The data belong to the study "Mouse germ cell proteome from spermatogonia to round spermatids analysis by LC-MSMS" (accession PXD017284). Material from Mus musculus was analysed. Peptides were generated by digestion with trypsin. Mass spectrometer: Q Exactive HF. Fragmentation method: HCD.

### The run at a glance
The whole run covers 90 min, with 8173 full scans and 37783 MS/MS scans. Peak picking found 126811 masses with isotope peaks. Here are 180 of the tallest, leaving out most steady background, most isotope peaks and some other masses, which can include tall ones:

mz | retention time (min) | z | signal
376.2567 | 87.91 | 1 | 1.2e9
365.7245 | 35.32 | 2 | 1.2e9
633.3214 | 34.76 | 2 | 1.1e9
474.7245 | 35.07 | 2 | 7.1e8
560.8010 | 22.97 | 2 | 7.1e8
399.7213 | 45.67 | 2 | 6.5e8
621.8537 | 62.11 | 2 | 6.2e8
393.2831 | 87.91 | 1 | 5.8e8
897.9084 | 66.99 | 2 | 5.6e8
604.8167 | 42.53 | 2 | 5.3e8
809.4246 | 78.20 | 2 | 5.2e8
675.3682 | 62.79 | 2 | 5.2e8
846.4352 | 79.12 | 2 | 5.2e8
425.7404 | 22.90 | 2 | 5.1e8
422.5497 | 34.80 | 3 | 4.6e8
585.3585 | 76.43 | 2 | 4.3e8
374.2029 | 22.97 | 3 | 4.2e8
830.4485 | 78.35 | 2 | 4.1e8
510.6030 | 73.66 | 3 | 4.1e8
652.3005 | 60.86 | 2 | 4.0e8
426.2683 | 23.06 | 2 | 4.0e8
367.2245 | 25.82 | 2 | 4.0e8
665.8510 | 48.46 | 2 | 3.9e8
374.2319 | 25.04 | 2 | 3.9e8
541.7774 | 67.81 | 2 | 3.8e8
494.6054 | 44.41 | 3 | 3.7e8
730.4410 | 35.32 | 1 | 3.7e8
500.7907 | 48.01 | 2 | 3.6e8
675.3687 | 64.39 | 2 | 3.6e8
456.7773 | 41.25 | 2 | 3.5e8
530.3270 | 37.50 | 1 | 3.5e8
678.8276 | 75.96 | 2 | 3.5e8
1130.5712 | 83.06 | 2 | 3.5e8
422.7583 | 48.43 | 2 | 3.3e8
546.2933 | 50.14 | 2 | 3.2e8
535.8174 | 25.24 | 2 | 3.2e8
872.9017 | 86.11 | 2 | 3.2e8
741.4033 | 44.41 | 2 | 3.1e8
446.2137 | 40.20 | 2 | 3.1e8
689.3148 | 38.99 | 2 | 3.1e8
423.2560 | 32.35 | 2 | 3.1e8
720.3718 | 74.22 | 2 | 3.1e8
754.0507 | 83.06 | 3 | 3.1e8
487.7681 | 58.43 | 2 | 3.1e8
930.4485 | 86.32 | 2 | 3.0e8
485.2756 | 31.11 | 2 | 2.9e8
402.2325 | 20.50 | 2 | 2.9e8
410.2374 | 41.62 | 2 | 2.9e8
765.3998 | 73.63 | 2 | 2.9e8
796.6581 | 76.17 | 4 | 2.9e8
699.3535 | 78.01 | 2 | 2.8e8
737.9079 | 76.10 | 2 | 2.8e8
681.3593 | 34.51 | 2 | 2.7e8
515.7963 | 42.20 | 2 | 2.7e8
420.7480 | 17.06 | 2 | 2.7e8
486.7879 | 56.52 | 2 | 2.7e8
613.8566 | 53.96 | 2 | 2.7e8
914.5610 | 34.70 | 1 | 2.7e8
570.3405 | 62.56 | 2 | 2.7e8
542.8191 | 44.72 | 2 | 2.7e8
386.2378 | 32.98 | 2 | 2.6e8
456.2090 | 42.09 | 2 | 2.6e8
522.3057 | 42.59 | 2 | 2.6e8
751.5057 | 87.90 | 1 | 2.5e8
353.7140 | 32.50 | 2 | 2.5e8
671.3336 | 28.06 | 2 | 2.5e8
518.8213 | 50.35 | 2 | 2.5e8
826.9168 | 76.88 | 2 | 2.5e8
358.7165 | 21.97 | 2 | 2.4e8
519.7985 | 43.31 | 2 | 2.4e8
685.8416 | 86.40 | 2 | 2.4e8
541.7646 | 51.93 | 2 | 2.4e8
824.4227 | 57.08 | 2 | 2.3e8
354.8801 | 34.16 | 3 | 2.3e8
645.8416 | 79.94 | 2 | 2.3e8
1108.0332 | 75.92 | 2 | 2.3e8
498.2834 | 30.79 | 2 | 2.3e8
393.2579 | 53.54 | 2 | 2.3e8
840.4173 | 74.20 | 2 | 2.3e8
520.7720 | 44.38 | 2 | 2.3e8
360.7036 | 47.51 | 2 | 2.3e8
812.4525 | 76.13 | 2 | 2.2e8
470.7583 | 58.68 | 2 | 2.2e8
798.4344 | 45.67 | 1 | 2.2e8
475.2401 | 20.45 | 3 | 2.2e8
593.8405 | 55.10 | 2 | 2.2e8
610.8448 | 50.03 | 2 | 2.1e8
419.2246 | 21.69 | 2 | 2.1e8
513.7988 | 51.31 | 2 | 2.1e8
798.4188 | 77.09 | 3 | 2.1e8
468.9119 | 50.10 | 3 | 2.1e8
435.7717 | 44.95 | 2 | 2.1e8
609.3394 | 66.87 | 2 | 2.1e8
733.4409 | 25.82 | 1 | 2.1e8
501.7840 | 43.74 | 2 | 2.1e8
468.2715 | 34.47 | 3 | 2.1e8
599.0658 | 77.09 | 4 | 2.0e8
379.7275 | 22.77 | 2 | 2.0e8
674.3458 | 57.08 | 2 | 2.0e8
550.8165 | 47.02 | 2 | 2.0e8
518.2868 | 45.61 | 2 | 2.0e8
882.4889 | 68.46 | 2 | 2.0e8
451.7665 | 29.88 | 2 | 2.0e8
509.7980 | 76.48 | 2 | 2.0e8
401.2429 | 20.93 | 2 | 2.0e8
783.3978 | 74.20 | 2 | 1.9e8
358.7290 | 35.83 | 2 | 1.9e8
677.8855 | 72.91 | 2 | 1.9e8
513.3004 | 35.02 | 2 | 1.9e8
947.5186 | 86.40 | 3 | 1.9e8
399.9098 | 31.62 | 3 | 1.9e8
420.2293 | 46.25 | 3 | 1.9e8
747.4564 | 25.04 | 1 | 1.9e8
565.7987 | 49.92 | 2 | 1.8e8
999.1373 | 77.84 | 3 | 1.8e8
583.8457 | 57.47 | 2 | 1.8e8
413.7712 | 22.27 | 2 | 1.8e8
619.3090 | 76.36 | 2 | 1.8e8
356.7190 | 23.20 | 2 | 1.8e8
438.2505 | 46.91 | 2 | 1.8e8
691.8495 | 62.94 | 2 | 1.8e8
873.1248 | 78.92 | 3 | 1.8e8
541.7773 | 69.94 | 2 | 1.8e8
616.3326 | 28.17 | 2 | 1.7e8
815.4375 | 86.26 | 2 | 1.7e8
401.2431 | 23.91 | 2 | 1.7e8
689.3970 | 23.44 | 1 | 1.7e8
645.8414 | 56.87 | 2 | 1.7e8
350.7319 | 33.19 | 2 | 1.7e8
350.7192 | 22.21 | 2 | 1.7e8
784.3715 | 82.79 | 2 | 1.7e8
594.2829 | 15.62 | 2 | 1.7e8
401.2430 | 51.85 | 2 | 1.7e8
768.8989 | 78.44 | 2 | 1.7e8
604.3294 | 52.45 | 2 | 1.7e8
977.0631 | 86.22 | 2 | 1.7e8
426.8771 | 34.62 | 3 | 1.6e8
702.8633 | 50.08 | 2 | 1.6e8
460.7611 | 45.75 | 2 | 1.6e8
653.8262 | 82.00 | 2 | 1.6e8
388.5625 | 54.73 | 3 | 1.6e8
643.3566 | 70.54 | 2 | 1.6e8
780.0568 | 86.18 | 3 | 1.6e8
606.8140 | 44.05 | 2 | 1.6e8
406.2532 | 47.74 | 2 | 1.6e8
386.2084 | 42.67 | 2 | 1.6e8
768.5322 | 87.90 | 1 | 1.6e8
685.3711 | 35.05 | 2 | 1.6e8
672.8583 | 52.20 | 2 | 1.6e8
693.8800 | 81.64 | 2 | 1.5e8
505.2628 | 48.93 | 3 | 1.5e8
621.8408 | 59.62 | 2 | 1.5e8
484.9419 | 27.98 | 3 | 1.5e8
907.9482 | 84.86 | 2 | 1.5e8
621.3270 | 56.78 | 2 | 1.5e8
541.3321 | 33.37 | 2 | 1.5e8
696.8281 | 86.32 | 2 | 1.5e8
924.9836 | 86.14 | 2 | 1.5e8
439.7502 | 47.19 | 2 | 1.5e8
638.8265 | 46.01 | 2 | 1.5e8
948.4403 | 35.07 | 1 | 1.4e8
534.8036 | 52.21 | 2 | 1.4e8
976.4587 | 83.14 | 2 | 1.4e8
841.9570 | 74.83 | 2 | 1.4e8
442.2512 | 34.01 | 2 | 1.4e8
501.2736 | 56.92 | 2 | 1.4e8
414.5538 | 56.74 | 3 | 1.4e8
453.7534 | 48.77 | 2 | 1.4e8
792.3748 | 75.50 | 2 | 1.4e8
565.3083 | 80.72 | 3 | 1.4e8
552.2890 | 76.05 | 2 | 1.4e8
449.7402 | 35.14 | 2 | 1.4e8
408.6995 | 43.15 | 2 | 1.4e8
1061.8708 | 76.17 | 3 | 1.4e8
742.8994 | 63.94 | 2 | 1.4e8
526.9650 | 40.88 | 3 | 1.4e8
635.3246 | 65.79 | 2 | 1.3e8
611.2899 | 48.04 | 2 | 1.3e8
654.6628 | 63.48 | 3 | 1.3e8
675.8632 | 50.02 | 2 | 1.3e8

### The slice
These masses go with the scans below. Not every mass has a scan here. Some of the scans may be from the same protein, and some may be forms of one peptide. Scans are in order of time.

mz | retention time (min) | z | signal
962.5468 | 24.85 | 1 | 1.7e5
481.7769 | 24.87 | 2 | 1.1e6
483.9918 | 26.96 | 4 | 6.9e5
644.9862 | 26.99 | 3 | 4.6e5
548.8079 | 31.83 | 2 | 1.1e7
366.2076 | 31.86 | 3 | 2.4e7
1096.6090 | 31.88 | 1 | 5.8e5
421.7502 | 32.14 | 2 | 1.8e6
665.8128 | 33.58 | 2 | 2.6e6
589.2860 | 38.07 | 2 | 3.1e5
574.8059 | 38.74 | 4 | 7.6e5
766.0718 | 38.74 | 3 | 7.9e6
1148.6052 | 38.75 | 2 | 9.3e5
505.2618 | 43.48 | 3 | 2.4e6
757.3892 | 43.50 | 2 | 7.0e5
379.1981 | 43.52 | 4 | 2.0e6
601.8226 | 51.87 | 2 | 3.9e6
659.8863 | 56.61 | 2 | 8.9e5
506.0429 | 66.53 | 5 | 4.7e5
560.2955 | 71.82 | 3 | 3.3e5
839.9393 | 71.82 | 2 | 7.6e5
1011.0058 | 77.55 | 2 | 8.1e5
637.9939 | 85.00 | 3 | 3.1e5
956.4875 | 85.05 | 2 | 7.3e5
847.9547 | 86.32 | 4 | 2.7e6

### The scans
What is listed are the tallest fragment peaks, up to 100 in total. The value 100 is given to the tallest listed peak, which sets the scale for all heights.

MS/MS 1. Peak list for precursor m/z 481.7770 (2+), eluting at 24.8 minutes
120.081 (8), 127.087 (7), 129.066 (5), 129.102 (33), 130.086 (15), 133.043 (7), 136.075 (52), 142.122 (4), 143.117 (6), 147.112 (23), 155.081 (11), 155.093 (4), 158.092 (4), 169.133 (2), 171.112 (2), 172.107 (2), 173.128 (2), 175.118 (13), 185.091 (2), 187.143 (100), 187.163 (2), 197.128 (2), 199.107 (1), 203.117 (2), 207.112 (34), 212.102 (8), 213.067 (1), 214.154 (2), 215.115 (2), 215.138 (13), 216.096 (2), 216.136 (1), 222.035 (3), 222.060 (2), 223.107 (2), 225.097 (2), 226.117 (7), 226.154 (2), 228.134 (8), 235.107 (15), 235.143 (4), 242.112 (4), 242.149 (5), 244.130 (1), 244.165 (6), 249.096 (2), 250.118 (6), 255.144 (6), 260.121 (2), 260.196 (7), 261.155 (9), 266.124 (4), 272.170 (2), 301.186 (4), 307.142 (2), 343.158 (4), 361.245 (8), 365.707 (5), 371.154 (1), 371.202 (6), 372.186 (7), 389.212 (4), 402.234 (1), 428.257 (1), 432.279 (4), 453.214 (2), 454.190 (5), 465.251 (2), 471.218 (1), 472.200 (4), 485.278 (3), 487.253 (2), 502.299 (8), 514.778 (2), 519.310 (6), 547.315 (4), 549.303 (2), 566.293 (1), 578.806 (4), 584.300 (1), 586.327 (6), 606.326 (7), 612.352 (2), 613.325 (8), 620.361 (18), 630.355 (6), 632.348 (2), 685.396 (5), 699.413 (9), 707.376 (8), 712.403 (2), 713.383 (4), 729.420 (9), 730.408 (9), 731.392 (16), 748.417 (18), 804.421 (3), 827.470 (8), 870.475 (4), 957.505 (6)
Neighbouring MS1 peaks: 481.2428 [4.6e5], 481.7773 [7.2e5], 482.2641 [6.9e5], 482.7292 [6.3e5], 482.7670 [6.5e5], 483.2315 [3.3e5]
What each peak is: 147.112 is y_1, 260.196 is y_2, 361.245 is y_3, 432.279 is y_4, 519.310 is y_5, 620.361 is y_6, 748.417 is y_7, 215.138 is b_2, 129.102 is y_1-18, 130.086 is y_1-17, 730.408 is y_7-18, 731.392 is y_7-17, 365.707 is y_7-18(2+), 197.128 is b_2-18, 584.300 is b_6-18, 187.143 is a_2, 242.112 is internal TSA-18, 260.121 is internal TSA
Top candidate: TLQTSATLK
Confidence: 0.99
Source protein: Sterol regulatory element-binding protein cleavage-activating protein (Scap, Q6GQT6)
Probably mixed in: AYVQIQNK (2+, m/z 482.26): 235.107 is b_2, 261.155 is y_2, 389.212 is y_3, 502.299 is y_4, 630.355 is y_5, 729.420 is y_6

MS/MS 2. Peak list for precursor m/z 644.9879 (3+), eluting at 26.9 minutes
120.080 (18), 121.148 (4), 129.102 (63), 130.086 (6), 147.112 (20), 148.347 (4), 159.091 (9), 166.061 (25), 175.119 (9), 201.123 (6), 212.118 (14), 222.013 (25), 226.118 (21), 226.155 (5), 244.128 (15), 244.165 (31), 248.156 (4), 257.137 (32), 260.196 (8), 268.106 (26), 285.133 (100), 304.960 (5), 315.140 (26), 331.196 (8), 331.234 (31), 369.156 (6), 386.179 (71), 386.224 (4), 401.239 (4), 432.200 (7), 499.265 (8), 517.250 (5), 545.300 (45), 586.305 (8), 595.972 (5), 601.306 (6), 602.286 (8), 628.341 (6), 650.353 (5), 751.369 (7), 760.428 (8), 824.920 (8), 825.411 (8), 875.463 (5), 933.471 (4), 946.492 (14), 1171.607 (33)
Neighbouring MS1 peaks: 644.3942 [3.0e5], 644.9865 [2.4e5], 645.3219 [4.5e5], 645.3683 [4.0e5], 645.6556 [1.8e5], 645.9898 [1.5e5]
What each peak is: 175.119 is y_1, 545.300 is y_5, 760.428 is y_7, 875.463 is y_8, 946.492 is y_9, 1171.607 is y_11, 586.305 is y_11(2+), 650.353 is y_12(2+), 751.369 is y_14(2+), 824.920 is y_15(2+), 285.133 is b_2, 432.200 is b_3, 257.137 is a_2, 120.080 is immonium F
Top candidate: FHFSDKPQADSKPVSSR
Confidence: 0.99
Source protein: Bromodomain adjacent to zinc finger domain protein 1A (Baz1a, O88379)

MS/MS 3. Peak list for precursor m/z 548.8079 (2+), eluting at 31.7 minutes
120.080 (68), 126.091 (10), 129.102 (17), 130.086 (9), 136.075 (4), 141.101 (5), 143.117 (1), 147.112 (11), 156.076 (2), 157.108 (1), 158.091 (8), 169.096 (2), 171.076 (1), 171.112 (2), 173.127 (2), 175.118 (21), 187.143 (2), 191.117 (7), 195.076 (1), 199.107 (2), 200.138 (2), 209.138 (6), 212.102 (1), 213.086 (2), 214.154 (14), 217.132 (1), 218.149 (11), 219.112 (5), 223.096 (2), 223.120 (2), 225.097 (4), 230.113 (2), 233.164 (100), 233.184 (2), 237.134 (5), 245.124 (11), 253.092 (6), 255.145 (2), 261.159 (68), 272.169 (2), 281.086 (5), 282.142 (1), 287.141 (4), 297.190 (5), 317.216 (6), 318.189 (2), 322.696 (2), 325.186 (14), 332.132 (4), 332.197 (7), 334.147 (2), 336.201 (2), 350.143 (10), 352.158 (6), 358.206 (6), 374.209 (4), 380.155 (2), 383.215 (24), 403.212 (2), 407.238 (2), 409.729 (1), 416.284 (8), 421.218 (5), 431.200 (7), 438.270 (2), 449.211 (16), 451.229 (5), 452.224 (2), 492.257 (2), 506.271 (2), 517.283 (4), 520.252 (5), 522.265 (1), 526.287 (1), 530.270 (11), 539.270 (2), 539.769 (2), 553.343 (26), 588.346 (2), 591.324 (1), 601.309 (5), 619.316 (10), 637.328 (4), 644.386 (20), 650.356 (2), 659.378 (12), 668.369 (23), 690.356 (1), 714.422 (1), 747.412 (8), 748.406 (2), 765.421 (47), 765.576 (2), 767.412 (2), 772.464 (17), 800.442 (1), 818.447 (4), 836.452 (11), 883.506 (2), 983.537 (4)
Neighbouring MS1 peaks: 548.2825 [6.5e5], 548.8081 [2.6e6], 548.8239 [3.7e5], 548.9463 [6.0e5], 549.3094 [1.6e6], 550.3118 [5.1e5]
What each peak is: 147.112 is y_1, 218.149 is y_2, 317.216 is y_3, 416.284 is y_4, 553.343 is y_5, 668.369 is y_6, 765.421 is y_7, 383.215 is y_7(2+), 836.452 is y_8, 261.159 is b_2, 332.197 is b_3, 129.102 is y_1-18, 130.086 is y_1-17, 200.138 is y_2-18, 233.164 is a_2, 141.101 is internal AP-28, 143.117 is internal VA-28, 169.096 is internal AP, 171.112 is internal VA, 191.117 is internal FA-28, 209.138 is internal HV-28, 213.086 is internal PN(+0.98), 219.112 is internal FA, 225.097 is internal N(+0.98)H-28, 237.134 is internal HV, 253.092 is internal N(+0.98)H, 336.201 is internal HVV, 350.143 is internal PN(+0.98)H, 352.158 is internal N(+0.98)HV, 407.238 is internal HVVA, 449.211 is internal PN(+0.98)HV, 451.229 is internal N(+0.98)HVV, 619.316 is internal PN(+0.98)HVVA, 120.080 is immonium F
Top candidate: IFAPN(+0.98)HVVAK
Confidence: 0.99
Source protein: Large ribosomal subunit protein eL20 (Rpl18a, P62717)

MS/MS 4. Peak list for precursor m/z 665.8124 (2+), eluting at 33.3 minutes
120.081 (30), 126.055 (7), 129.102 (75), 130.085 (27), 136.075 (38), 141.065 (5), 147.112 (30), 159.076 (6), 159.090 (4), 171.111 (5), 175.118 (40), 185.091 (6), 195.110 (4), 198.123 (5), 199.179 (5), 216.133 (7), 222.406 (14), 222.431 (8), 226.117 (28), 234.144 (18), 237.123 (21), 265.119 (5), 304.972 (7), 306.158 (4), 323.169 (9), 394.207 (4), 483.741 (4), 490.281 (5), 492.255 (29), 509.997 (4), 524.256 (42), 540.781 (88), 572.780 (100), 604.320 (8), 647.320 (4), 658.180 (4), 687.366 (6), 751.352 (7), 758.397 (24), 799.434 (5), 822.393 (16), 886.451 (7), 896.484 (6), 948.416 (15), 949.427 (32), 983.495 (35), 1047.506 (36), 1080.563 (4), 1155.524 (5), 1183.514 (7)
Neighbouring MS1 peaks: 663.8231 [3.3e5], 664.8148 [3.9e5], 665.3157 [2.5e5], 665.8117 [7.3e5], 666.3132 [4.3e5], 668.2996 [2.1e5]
What each peak is: 175.118 is y_1, 306.158 is y_2, 490.281 is y_4, 604.320 is y_5, 751.352 is y_6, 822.393 is y_7, 1047.506 is y_9, 524.256 is y_9(2+), 572.780 is y_10(2+), 758.397 is y_7-64, 886.451 is y_8-64, 492.255 is y_9-64(2+), 1080.563 is y_10-64, 540.781 is y_10-64(2+), 159.076 is a_2, 323.169 is internal PPQ, 394.207 is internal PPQA
Top candidate: ADPPQAM(+15.99)NALMR
Confidence: 0.99
Source protein: Interleukin enhancer-binding factor 3 (Ilf3, Q9Z1X4)

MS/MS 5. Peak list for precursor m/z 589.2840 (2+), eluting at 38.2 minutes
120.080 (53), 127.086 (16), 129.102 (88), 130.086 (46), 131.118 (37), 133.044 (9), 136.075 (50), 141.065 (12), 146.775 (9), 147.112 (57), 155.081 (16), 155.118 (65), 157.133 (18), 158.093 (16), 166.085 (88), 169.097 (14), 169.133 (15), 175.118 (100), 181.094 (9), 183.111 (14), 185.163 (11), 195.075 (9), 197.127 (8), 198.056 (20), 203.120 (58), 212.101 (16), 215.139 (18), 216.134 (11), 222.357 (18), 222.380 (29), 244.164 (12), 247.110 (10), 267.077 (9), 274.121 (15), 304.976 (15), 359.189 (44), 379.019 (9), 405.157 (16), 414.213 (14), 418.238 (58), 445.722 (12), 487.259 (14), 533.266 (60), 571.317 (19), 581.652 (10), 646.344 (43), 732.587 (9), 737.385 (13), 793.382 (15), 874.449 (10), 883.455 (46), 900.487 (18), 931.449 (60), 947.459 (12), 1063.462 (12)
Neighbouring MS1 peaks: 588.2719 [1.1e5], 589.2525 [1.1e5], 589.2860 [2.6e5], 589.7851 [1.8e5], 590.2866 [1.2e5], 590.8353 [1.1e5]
What each peak is: 175.118 is y_1, 418.238 is y_4, 533.266 is y_5, 646.344 is y_6, 793.382 is y_7, 445.722 is y_8(2+), 947.459 is y_9, 158.093 is y_1-17, 883.455 is y_9-64, 203.120 is a_2
Top candidate: VMGPM(+15.99)LDAATR
Confidence: 0.95
Other contenders: VM(+15.99)GPMLDAATR, 0.05
The fragments leave the site open.
Source protein: DNA-directed RNA polymerase III subunit RPC2 (Polr3b, P59470)

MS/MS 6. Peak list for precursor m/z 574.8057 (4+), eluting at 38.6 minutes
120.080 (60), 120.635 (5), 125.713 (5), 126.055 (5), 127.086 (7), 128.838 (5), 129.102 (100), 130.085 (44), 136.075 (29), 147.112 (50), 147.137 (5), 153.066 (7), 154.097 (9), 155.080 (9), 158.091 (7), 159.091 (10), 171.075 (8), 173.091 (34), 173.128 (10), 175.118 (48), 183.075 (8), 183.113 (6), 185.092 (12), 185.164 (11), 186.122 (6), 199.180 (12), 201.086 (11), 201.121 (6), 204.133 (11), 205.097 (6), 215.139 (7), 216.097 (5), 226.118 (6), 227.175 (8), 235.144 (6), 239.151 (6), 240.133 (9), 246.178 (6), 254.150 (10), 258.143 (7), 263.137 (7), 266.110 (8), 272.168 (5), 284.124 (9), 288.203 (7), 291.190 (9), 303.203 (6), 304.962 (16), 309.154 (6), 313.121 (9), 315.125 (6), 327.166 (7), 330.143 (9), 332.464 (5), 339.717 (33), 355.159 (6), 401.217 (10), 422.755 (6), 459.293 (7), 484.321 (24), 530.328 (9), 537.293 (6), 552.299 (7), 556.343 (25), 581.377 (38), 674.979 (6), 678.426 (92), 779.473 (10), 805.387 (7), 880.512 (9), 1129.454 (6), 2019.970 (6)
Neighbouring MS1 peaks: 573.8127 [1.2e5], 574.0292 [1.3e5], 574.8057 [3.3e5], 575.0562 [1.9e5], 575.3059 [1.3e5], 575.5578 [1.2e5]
What each peak is: 175.118 is y_1, 484.321 is y_4, 581.377 is y_5, 291.190 is y_5(2+), 678.426 is y_6, 339.717 is y_6(2+), 779.473 is y_7, 880.512 is y_8, 201.086 is b_2, 158.091 is y_1-17, 183.075 is b_2-18, 284.124 is b_3-18, 355.159 is b_4-18, 173.091 is a_2
Top candidate: EATAQKPTASSGSTVTTPPPLVR
Confidence: 0.90
Source protein: Transcriptional repressor p66 alpha (Gatad2a, Q8CHY6)

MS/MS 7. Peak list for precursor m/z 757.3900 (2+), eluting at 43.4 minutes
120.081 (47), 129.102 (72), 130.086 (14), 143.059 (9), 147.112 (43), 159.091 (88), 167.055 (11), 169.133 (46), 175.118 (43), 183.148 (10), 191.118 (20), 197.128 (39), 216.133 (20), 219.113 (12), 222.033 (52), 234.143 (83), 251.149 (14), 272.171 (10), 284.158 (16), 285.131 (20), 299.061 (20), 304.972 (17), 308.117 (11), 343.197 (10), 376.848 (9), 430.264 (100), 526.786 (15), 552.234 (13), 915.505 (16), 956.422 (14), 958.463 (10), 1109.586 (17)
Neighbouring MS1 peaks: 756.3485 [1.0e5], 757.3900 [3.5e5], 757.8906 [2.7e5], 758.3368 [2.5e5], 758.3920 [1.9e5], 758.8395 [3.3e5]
What each peak is: 147.112 is y_1, 234.143 is y_2, 430.264 is y_4, 915.505 is y_8, 526.786 is y_9(2+), 1109.586 is y_10, 219.113 is b_2, 956.422 is b_8, 129.102 is y_1-18, 130.086 is y_1-17, 216.133 is y_2-18, 191.118 is a_2, 169.133 is internal PV-28, 197.128 is internal PV, 284.158 is internal PVS, 120.081 is immonium F, 159.091 is immonium W
Top candidate: FAWGHDELKPVSK
Confidence: 0.99
Source protein: Endoplasmic reticulum mannosyl-oligosaccharide 1,2-alpha-mannosidase (Man1b1, A2AJ15)

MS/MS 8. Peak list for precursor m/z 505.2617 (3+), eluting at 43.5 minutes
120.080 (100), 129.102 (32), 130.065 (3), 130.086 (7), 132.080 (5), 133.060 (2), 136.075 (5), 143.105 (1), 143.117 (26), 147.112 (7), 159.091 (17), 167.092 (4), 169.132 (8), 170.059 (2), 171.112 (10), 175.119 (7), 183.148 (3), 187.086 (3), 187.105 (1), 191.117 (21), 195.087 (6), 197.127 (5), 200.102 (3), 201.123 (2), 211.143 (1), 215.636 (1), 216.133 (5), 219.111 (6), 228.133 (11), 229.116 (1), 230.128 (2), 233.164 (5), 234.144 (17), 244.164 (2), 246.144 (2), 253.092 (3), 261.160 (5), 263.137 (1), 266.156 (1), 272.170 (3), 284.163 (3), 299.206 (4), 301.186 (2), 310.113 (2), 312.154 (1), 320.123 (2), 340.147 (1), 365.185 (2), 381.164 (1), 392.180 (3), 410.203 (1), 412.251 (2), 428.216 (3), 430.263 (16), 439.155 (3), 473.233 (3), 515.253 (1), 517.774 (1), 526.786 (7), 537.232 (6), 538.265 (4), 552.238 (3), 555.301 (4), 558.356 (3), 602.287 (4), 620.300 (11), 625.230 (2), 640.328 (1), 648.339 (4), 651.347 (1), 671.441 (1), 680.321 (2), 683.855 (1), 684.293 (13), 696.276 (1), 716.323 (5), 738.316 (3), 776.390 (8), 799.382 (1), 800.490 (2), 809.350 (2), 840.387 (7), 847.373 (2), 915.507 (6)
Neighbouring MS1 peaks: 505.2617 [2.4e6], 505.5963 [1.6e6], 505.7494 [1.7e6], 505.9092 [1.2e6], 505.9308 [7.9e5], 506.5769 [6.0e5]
The same neutral mass as scan 7, in a different charge state and at about the same time. The peaks in common include that scan's b_2, y_1, y_2, y_4, y_8 and y_9(2+).
What each peak is: 147.112 is y_1, 234.144 is y_2, 430.263 is y_4, 215.636 is y_4(2+), 558.356 is y_5, 671.441 is y_6, 800.490 is y_7, 915.507 is y_8, 526.786 is y_9(2+), 555.301 is y_10(2+), 648.339 is y_11(2+), 683.855 is y_12(2+), 219.111 is b_2, 129.102 is y_1-18, 130.086 is y_1-17, 216.133 is y_2-18, 412.251 is y_4-18, 191.117 is a_2, 167.092 is internal GH-28, 169.132 is internal PV-28, 187.105 is internal VS, 195.087 is internal GH, 197.127 is internal PV, 253.092 is internal HD, 310.113 is internal GHD, 381.164 is internal WGH, 439.155 is internal GHDE, 120.080 is immonium F, 159.091 is immonium W
Top candidate: FAWGHDELKPVSK
Confidence: 0.99
Source protein: Endoplasmic reticulum mannosyl-oligosaccharide 1,2-alpha-mannosidase (Man1b1, A2AJ15)
Probably mixed in: GIGVFGDM(+15.99)AK (2+, m/z 505.75): 171.112 is b_2, 228.133 is b_3, 365.185 is y_3, 537.232 is y_5, 840.387 is y_8

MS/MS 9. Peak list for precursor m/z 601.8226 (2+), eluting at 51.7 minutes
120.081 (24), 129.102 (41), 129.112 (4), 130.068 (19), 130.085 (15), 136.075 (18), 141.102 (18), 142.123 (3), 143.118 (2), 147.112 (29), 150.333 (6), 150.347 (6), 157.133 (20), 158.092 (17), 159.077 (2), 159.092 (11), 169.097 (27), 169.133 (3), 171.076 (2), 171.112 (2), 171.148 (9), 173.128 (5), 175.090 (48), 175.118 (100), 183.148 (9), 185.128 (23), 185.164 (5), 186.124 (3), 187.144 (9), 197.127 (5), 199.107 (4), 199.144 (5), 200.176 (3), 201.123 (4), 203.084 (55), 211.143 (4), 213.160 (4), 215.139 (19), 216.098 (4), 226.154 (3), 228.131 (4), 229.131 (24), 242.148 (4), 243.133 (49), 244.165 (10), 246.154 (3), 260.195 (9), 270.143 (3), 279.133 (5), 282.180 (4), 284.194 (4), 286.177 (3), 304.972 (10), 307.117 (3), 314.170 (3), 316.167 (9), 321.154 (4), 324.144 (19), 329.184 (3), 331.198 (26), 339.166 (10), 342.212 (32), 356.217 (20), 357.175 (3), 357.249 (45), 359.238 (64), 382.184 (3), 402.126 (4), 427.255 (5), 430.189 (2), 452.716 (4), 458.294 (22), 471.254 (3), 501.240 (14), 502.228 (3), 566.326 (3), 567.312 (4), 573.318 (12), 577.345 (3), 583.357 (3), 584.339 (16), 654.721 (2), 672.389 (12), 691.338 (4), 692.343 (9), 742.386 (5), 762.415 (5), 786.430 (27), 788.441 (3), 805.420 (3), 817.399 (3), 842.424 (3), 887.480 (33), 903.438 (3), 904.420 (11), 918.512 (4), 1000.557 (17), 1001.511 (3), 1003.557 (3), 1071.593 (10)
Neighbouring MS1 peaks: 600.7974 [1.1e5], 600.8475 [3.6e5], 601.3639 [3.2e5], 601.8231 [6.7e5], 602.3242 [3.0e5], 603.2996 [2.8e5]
What each peak is: 147.112 is y_1, 260.195 is y_2, 357.249 is y_3, 458.294 is y_4, 573.318 is y_5, 672.389 is y_6, 786.430 is y_7, 887.480 is y_8, 1000.557 is y_9, 1071.593 is y_10, 203.084 is b_2, 316.167 is b_3, 129.102 is y_1-18, 130.085 is y_1-17, 175.090 is a_2, 430.189 is internal TNVD
Top candidate: MALTNVDTPLK
Confidence: 0.99
Source protein: Cell division cycle 5-like protein (Cdc5l, Q6A068)

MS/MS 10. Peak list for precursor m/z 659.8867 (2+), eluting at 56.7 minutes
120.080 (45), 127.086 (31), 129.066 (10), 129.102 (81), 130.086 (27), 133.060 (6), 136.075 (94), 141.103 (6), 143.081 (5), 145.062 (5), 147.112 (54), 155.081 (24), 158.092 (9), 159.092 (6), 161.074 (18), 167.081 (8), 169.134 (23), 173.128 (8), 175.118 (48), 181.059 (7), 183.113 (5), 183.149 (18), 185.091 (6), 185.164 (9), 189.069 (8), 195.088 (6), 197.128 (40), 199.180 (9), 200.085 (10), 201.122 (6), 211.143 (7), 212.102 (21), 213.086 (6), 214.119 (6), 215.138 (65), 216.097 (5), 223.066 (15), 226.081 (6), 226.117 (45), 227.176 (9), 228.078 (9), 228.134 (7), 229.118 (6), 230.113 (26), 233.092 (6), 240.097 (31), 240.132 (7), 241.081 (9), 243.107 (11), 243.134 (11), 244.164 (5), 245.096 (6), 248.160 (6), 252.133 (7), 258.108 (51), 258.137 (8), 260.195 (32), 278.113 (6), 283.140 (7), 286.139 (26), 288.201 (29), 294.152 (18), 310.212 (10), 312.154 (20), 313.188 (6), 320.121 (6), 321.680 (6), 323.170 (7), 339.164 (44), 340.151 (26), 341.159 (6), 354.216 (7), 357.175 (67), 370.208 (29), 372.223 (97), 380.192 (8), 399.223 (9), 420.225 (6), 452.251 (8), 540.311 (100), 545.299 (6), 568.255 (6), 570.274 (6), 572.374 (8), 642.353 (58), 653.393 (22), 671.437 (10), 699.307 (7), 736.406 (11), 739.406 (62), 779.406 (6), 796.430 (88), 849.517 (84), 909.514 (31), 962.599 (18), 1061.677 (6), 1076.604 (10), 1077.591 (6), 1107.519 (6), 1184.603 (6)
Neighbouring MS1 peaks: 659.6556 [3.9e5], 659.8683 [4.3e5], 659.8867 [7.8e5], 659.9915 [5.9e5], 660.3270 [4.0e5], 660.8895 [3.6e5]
What each peak is: 147.112 is y_1, 372.223 is y_3, 540.311 is y_5, 653.393 is y_6, 849.517 is y_8, 962.599 is y_9, 1061.677 is y_10, 258.108 is b_2, 357.175 is b_3, 129.102 is y_1-18, 130.086 is y_1-17, 240.097 is b_2-18, 241.081 is b_2-17, 339.164 is b_3-18, 340.151 is b_3-17, 452.251 is b_4-18, 230.113 is a_2, 310.212 is internal VLP
Top candidate: QEVLPVLPAPQK
Confidence: 0.99
Source protein: Endoplasmic reticulum mannosyl-oligosaccharide 1,2-alpha-mannosidase (Man1b1, A2AJ15)

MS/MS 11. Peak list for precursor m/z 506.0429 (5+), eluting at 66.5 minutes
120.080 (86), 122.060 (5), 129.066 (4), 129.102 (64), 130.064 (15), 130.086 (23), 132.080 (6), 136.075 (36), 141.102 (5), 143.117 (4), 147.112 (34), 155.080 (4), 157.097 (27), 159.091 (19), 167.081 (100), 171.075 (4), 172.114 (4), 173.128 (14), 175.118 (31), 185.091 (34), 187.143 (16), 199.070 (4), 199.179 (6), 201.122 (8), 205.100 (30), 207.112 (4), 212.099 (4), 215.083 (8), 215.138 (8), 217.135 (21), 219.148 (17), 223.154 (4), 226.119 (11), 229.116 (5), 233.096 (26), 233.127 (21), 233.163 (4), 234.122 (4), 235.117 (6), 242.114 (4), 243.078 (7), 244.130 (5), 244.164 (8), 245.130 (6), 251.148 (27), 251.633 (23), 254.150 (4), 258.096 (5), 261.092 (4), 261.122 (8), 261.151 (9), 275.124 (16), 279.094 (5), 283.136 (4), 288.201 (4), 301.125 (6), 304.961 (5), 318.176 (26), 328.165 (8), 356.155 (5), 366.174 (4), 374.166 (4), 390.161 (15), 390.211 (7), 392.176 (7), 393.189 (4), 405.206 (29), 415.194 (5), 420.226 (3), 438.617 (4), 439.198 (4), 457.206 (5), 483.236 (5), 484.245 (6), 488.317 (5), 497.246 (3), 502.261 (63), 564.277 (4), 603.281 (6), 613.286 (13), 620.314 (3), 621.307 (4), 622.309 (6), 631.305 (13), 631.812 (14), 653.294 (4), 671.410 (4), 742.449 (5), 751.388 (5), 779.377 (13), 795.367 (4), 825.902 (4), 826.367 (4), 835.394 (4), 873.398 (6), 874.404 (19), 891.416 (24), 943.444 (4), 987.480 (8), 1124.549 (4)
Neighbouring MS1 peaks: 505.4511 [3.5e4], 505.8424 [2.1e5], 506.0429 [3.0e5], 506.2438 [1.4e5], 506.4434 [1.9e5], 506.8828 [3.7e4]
What each peak is: 147.112 is y_1, 261.151 is y_2, 318.176 is y_3, 405.206 is y_4, 502.261 is y_5, 251.633 is y_5(2+), 631.305 is y_6, 891.416 is y_8, 835.394 is y_14(2+), 261.092 is b_2, 374.166 is b_3, 129.102 is y_1-18, 130.086 is y_1-17, 244.130 is y_2-17, 484.245 is y_5-18, 613.286 is y_6-18, 873.398 is y_8-18, 874.404 is y_8-17, 1124.549 is y_19-17(2+), 243.078 is b_2-18, 356.155 is b_3-18, 457.206 is b_4-18, 233.096 is a_2, 242.114 is internal PSG, 390.161 is internal PYE, 483.236 is internal TMLH, 136.075 is immonium Y
Top candidate: EMITMLHYDLLHHPYEPSGNK at M+1
Confidence: 0.90
Source protein: Cell division cycle 5-like protein (Cdc5l, Q6A068)

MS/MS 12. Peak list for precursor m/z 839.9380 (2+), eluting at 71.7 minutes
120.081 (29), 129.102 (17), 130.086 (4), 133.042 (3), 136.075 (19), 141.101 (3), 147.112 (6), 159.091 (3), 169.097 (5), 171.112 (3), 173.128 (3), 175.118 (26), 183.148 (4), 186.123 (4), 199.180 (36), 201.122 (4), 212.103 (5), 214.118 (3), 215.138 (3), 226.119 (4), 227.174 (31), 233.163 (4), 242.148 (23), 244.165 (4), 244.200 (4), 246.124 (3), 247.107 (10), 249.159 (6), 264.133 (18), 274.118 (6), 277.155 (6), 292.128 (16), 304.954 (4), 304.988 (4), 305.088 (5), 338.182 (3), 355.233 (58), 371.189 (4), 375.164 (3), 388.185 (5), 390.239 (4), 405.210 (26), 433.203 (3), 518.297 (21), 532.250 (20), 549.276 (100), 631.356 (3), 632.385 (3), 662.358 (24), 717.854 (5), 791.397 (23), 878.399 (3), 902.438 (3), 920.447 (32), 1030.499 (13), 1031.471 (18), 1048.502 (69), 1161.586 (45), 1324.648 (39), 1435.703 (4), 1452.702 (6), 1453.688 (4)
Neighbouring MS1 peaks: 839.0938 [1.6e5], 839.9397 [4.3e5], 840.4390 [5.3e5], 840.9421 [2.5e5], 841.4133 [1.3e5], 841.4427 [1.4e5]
What each peak is: 175.118 is y_1, 338.182 is y_2, 549.276 is y_4, 662.358 is y_5, 791.397 is y_6, 920.447 is y_7, 1048.502 is y_8, 1161.586 is y_9, 1324.648 is y_10, 1452.702 is y_11, 227.174 is b_2, 355.233 is b_3, 518.297 is b_4, 532.250 is y_4-17, 902.438 is y_7-18, 1030.499 is y_8-18, 1031.471 is y_8-17, 717.854 is y_11-18(2+), 199.180 is a_2, 212.103 is internal PN, 242.148 is internal LQ, 249.159 is internal YI-28, 264.133 is internal QY-28, 277.155 is internal YI, 292.128 is internal QY, 371.189 is internal IQE, 375.164 is internal PNY, 405.210 is internal LQY, 136.075 is immonium Y
Top candidate: LLQYIQEEIPNYR
Confidence: 0.99
Source protein: Phosphoribosyl pyrophosphate synthase-associated protein 1 (Prpsap1, Q9D0M1)

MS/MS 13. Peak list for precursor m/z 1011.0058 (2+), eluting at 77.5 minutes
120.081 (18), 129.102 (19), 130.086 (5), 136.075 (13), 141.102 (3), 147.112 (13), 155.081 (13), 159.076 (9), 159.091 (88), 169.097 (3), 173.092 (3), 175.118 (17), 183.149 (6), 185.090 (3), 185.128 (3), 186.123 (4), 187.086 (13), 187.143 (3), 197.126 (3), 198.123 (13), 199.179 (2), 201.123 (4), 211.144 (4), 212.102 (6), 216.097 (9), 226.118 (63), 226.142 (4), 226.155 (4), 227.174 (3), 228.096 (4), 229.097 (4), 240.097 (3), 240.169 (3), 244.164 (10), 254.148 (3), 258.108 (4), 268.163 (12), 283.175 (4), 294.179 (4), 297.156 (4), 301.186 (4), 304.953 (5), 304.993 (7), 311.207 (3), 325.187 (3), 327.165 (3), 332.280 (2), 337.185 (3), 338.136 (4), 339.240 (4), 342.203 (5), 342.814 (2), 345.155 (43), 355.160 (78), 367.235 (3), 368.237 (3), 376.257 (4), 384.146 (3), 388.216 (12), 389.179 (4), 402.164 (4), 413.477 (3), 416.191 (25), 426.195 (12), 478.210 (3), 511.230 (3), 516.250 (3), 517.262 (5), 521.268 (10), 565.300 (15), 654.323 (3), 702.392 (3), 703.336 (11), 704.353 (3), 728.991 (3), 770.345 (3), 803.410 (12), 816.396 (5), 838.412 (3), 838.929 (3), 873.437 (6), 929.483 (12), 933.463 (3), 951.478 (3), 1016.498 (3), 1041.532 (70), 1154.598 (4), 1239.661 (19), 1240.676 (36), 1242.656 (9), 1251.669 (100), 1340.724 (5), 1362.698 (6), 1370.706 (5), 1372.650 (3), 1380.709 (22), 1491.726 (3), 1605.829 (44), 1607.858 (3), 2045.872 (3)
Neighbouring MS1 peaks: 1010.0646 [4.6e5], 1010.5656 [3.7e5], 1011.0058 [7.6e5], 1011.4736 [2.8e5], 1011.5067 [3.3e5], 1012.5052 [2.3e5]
What each peak is: 147.112 is y_1, 244.164 is y_2, 301.186 is y_3, 388.216 is y_4, 517.262 is y_5, 703.336 is y_6, 873.437 is y_8, 1041.532 is y_10, 521.268 is y_10(2+), 1154.598 is y_11, 1251.669 is y_12, 1380.709 is y_13, 1605.829 is y_15, 803.410 is y_15(2+), 838.929 is y_16(2+), 159.076 is b_2, 345.155 is b_3, 416.191 is b_4, 770.345 is b_7, 129.102 is y_1-18, 130.086 is y_1-17, 226.155 is y_2-18, 283.175 is y_3-18, 1362.698 is y_13-18, 1491.726 is y_14-17, 141.102 is internal AP-28, 155.081 is internal GP, 169.097 is internal AP, 183.149 is internal PL-28, 198.123 is internal PQ-28, 211.144 is internal PL, 226.118 is internal PQ, 240.097 is internal QE-18, 258.108 is internal QE, 297.156 is internal APQ, 355.160 is internal PQE, 426.195 is internal APQE, 654.323 is internal PAGLWE, 159.091 is immonium W
Top candidate: SAWAPQEPLPAGLWESGPK
Confidence: 0.99
Source protein: Sterol regulatory element-binding protein cleavage-activating protein (Scap, Q6GQT6)

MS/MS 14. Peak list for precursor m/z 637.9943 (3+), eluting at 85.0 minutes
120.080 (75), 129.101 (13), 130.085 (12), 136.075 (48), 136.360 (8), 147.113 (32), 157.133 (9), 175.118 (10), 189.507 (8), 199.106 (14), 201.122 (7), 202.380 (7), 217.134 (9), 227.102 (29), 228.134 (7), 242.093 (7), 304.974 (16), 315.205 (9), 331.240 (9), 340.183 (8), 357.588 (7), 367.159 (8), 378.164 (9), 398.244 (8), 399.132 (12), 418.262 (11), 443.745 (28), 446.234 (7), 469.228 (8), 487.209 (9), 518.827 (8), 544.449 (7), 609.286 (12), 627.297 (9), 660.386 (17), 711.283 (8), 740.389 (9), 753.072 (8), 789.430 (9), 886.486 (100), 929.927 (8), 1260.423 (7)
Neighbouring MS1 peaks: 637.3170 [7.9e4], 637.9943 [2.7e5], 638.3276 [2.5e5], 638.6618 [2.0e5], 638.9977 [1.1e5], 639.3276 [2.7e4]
What each peak is: 147.113 is y_1, 331.240 is y_3, 418.262 is y_4, 660.386 is y_6, 789.430 is y_7, 886.486 is y_8, 443.745 is y_8(2+), 129.101 is y_1-18, 130.085 is y_1-17, 201.122 is y_4-17(2+), 157.133 is a_2, 199.106 is internal PE-28, 227.102 is internal PE, 340.183 is internal IPE, 469.228 is internal PELE, 627.297 is internal PELESA, 120.080 is immonium F, 136.075 is immonium Y
Top candidate: LASFYEMAIPELESAIK
Confidence: 0.90
Source protein: Activating signal cointegrator 1 complex subunit 2 (Ascc2, Q91WR3)

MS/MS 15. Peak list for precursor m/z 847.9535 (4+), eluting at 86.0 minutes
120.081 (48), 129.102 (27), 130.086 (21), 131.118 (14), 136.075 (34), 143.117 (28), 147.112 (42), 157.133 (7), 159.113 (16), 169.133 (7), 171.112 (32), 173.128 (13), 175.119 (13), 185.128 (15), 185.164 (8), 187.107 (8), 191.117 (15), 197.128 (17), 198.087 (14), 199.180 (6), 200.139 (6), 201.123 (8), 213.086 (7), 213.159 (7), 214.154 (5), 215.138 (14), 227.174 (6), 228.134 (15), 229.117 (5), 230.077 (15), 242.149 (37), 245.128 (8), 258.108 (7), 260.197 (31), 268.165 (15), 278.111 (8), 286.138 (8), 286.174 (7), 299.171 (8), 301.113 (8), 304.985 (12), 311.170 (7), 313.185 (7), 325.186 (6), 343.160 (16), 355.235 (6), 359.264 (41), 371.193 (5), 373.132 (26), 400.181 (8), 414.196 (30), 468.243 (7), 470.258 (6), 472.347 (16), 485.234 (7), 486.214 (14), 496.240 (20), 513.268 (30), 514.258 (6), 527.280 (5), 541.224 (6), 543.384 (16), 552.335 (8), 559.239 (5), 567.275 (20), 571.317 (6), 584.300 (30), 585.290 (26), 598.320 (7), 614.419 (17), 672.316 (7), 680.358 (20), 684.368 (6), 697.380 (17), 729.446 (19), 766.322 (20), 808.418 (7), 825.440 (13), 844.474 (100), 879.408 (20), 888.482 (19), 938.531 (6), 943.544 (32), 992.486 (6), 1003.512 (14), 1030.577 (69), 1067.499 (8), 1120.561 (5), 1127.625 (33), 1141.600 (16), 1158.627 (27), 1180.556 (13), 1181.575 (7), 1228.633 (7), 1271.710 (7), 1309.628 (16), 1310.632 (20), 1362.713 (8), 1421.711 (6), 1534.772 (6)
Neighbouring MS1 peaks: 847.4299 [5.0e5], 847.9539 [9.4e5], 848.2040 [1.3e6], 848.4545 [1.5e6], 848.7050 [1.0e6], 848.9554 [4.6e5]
What each peak is: 147.112 is y_1, 260.197 is y_2, 359.264 is y_3, 472.347 is y_4, 543.384 is y_5, 614.419 is y_6, 729.446 is y_7, 844.474 is y_8, 943.544 is y_9, 1030.577 is y_10, 1158.627 is y_11, 1271.710 is y_12, 171.112 is b_2, 286.138 is b_3, 400.181 is b_4, 513.268 is b_5, 584.300 is b_6, 697.380 is b_7, 825.440 is b_8, 938.531 is b_9, 129.102 is y_1-18, 130.086 is y_1-17, 1141.600 is y_11-17, 496.240 is b_5-17, 567.275 is b_6-17, 680.358 is b_7-17, 808.418 is b_8-17, 143.117 is a_2, 157.133 is internal LA-28, 159.113 is internal SV-28, 173.128 is internal TV-28, 185.128 is internal LA, 185.164 is internal IV-28, 187.107 is internal SV, 197.128 is internal LT-18, 199.180 is internal IL-28, 200.139 is internal NL-28, 201.123 is internal TV, 213.159 is internal IV, 214.154 is internal IQ-28, 215.138 is internal LT, 227.174 is internal IL, 228.134 is internal NL, 230.077 is internal DN, 242.149 is internal IQ, 258.108 is internal DAA, 299.171 is internal NLA, 301.113 is internal ADN, 313.185 is internal AIQ, 343.160 is internal DNL, 355.235 is internal IQL, 371.193 is internal DAAI, 373.132 is internal DDAA, 414.196 is internal ADNL, 136.075 is immonium Y
Top candidate: VADNLAIQLTTVTEDKYEILQSVDDAAIVIK
Confidence: 0.99
Source protein: Interleukin enhancer-binding factor 3 (Ilf3, Q9Z1X4)

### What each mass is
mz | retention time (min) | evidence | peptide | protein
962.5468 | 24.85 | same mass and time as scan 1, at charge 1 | TLQTSATLK | Scap
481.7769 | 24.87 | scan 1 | TLQTSATLK | Scap
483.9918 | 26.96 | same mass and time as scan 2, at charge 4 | FHFSDKPQADSKPVSSR | Baz1a
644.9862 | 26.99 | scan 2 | FHFSDKPQADSKPVSSR | Baz1a
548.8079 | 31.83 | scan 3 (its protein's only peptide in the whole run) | IFAPN(+0.98)HVVAK | Rpl18a (rests on one peptide)
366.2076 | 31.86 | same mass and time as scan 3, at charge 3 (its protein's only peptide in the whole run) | IFAPN(+0.98)HVVAK | Rpl18a (rests on one peptide)
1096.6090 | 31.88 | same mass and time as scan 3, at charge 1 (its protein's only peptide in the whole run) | IFAPN(+0.98)HVVAK | Rpl18a (rests on one peptide)
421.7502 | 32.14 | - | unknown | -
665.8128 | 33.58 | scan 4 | ADPPQAM(+15.99)NALMR | Ilf3
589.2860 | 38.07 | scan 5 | VMGPM(+15.99)LDAATR (site uncertain) | Polr3b
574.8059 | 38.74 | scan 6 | EATAQKPTASSGSTVTTPPPLVR | Gatad2a
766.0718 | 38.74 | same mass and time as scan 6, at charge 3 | EATAQKPTASSGSTVTTPPPLVR | Gatad2a
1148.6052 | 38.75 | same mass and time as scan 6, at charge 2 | EATAQKPTASSGSTVTTPPPLVR | Gatad2a
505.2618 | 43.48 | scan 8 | FAWGHDELKPVSK | Man1b1
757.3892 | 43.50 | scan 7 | FAWGHDELKPVSK | Man1b1
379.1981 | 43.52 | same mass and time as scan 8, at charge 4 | FAWGHDELKPVSK | Man1b1
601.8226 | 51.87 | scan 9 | MALTNVDTPLK | Cdc5l
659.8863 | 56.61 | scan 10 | QEVLPVLPAPQK | Man1b1
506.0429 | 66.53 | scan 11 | EMITMLHYDLLHHPYEPSGNK at M+1 | Cdc5l
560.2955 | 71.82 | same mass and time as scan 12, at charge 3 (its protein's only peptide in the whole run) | LLQYIQEEIPNYR | Prpsap1 (rests on one peptide)
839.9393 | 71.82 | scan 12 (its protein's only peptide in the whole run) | LLQYIQEEIPNYR | Prpsap1 (rests on one peptide)
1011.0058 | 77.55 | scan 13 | SAWAPQEPLPAGLWESGPK | Scap
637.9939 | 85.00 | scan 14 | LASFYEMAIPELESAIK | Ascc2
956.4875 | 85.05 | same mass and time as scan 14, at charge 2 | LASFYEMAIPELESAIK | Ascc2
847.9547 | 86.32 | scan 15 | VADNLAIQLTTVTEDKYEILQSVDDAAIVIK | Ilf3

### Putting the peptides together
- Scans 1 and 13: 2 peptides of Sterol regulatory element-binding protein cleavage-activating protein (Scap, Q6GQT6). These scans cover residues 202-210 and 677-695 of its 1276 residues.
- Scans 4 and 15: 2 peptides of Interleukin enhancer-binding factor 3 (Ilf3, Q9Z1X4). These scans cover residues 128-158 and 397-408 of its 898 residues.
- Scans 7, 8 and 10: 2 peptides of Endoplasmic reticulum mannosyl-oligosaccharide 1,2-alpha-mannosidase (Man1b1, A2AJ15). These scans cover residues 89-100 and 226-238 of its 658 residues.
- Scans 9 and 11: 2 peptides of Cell division cycle 5-like protein (Cdc5l, Q6A068). These scans cover residues 370-380 and 578-598 of its 802 residues.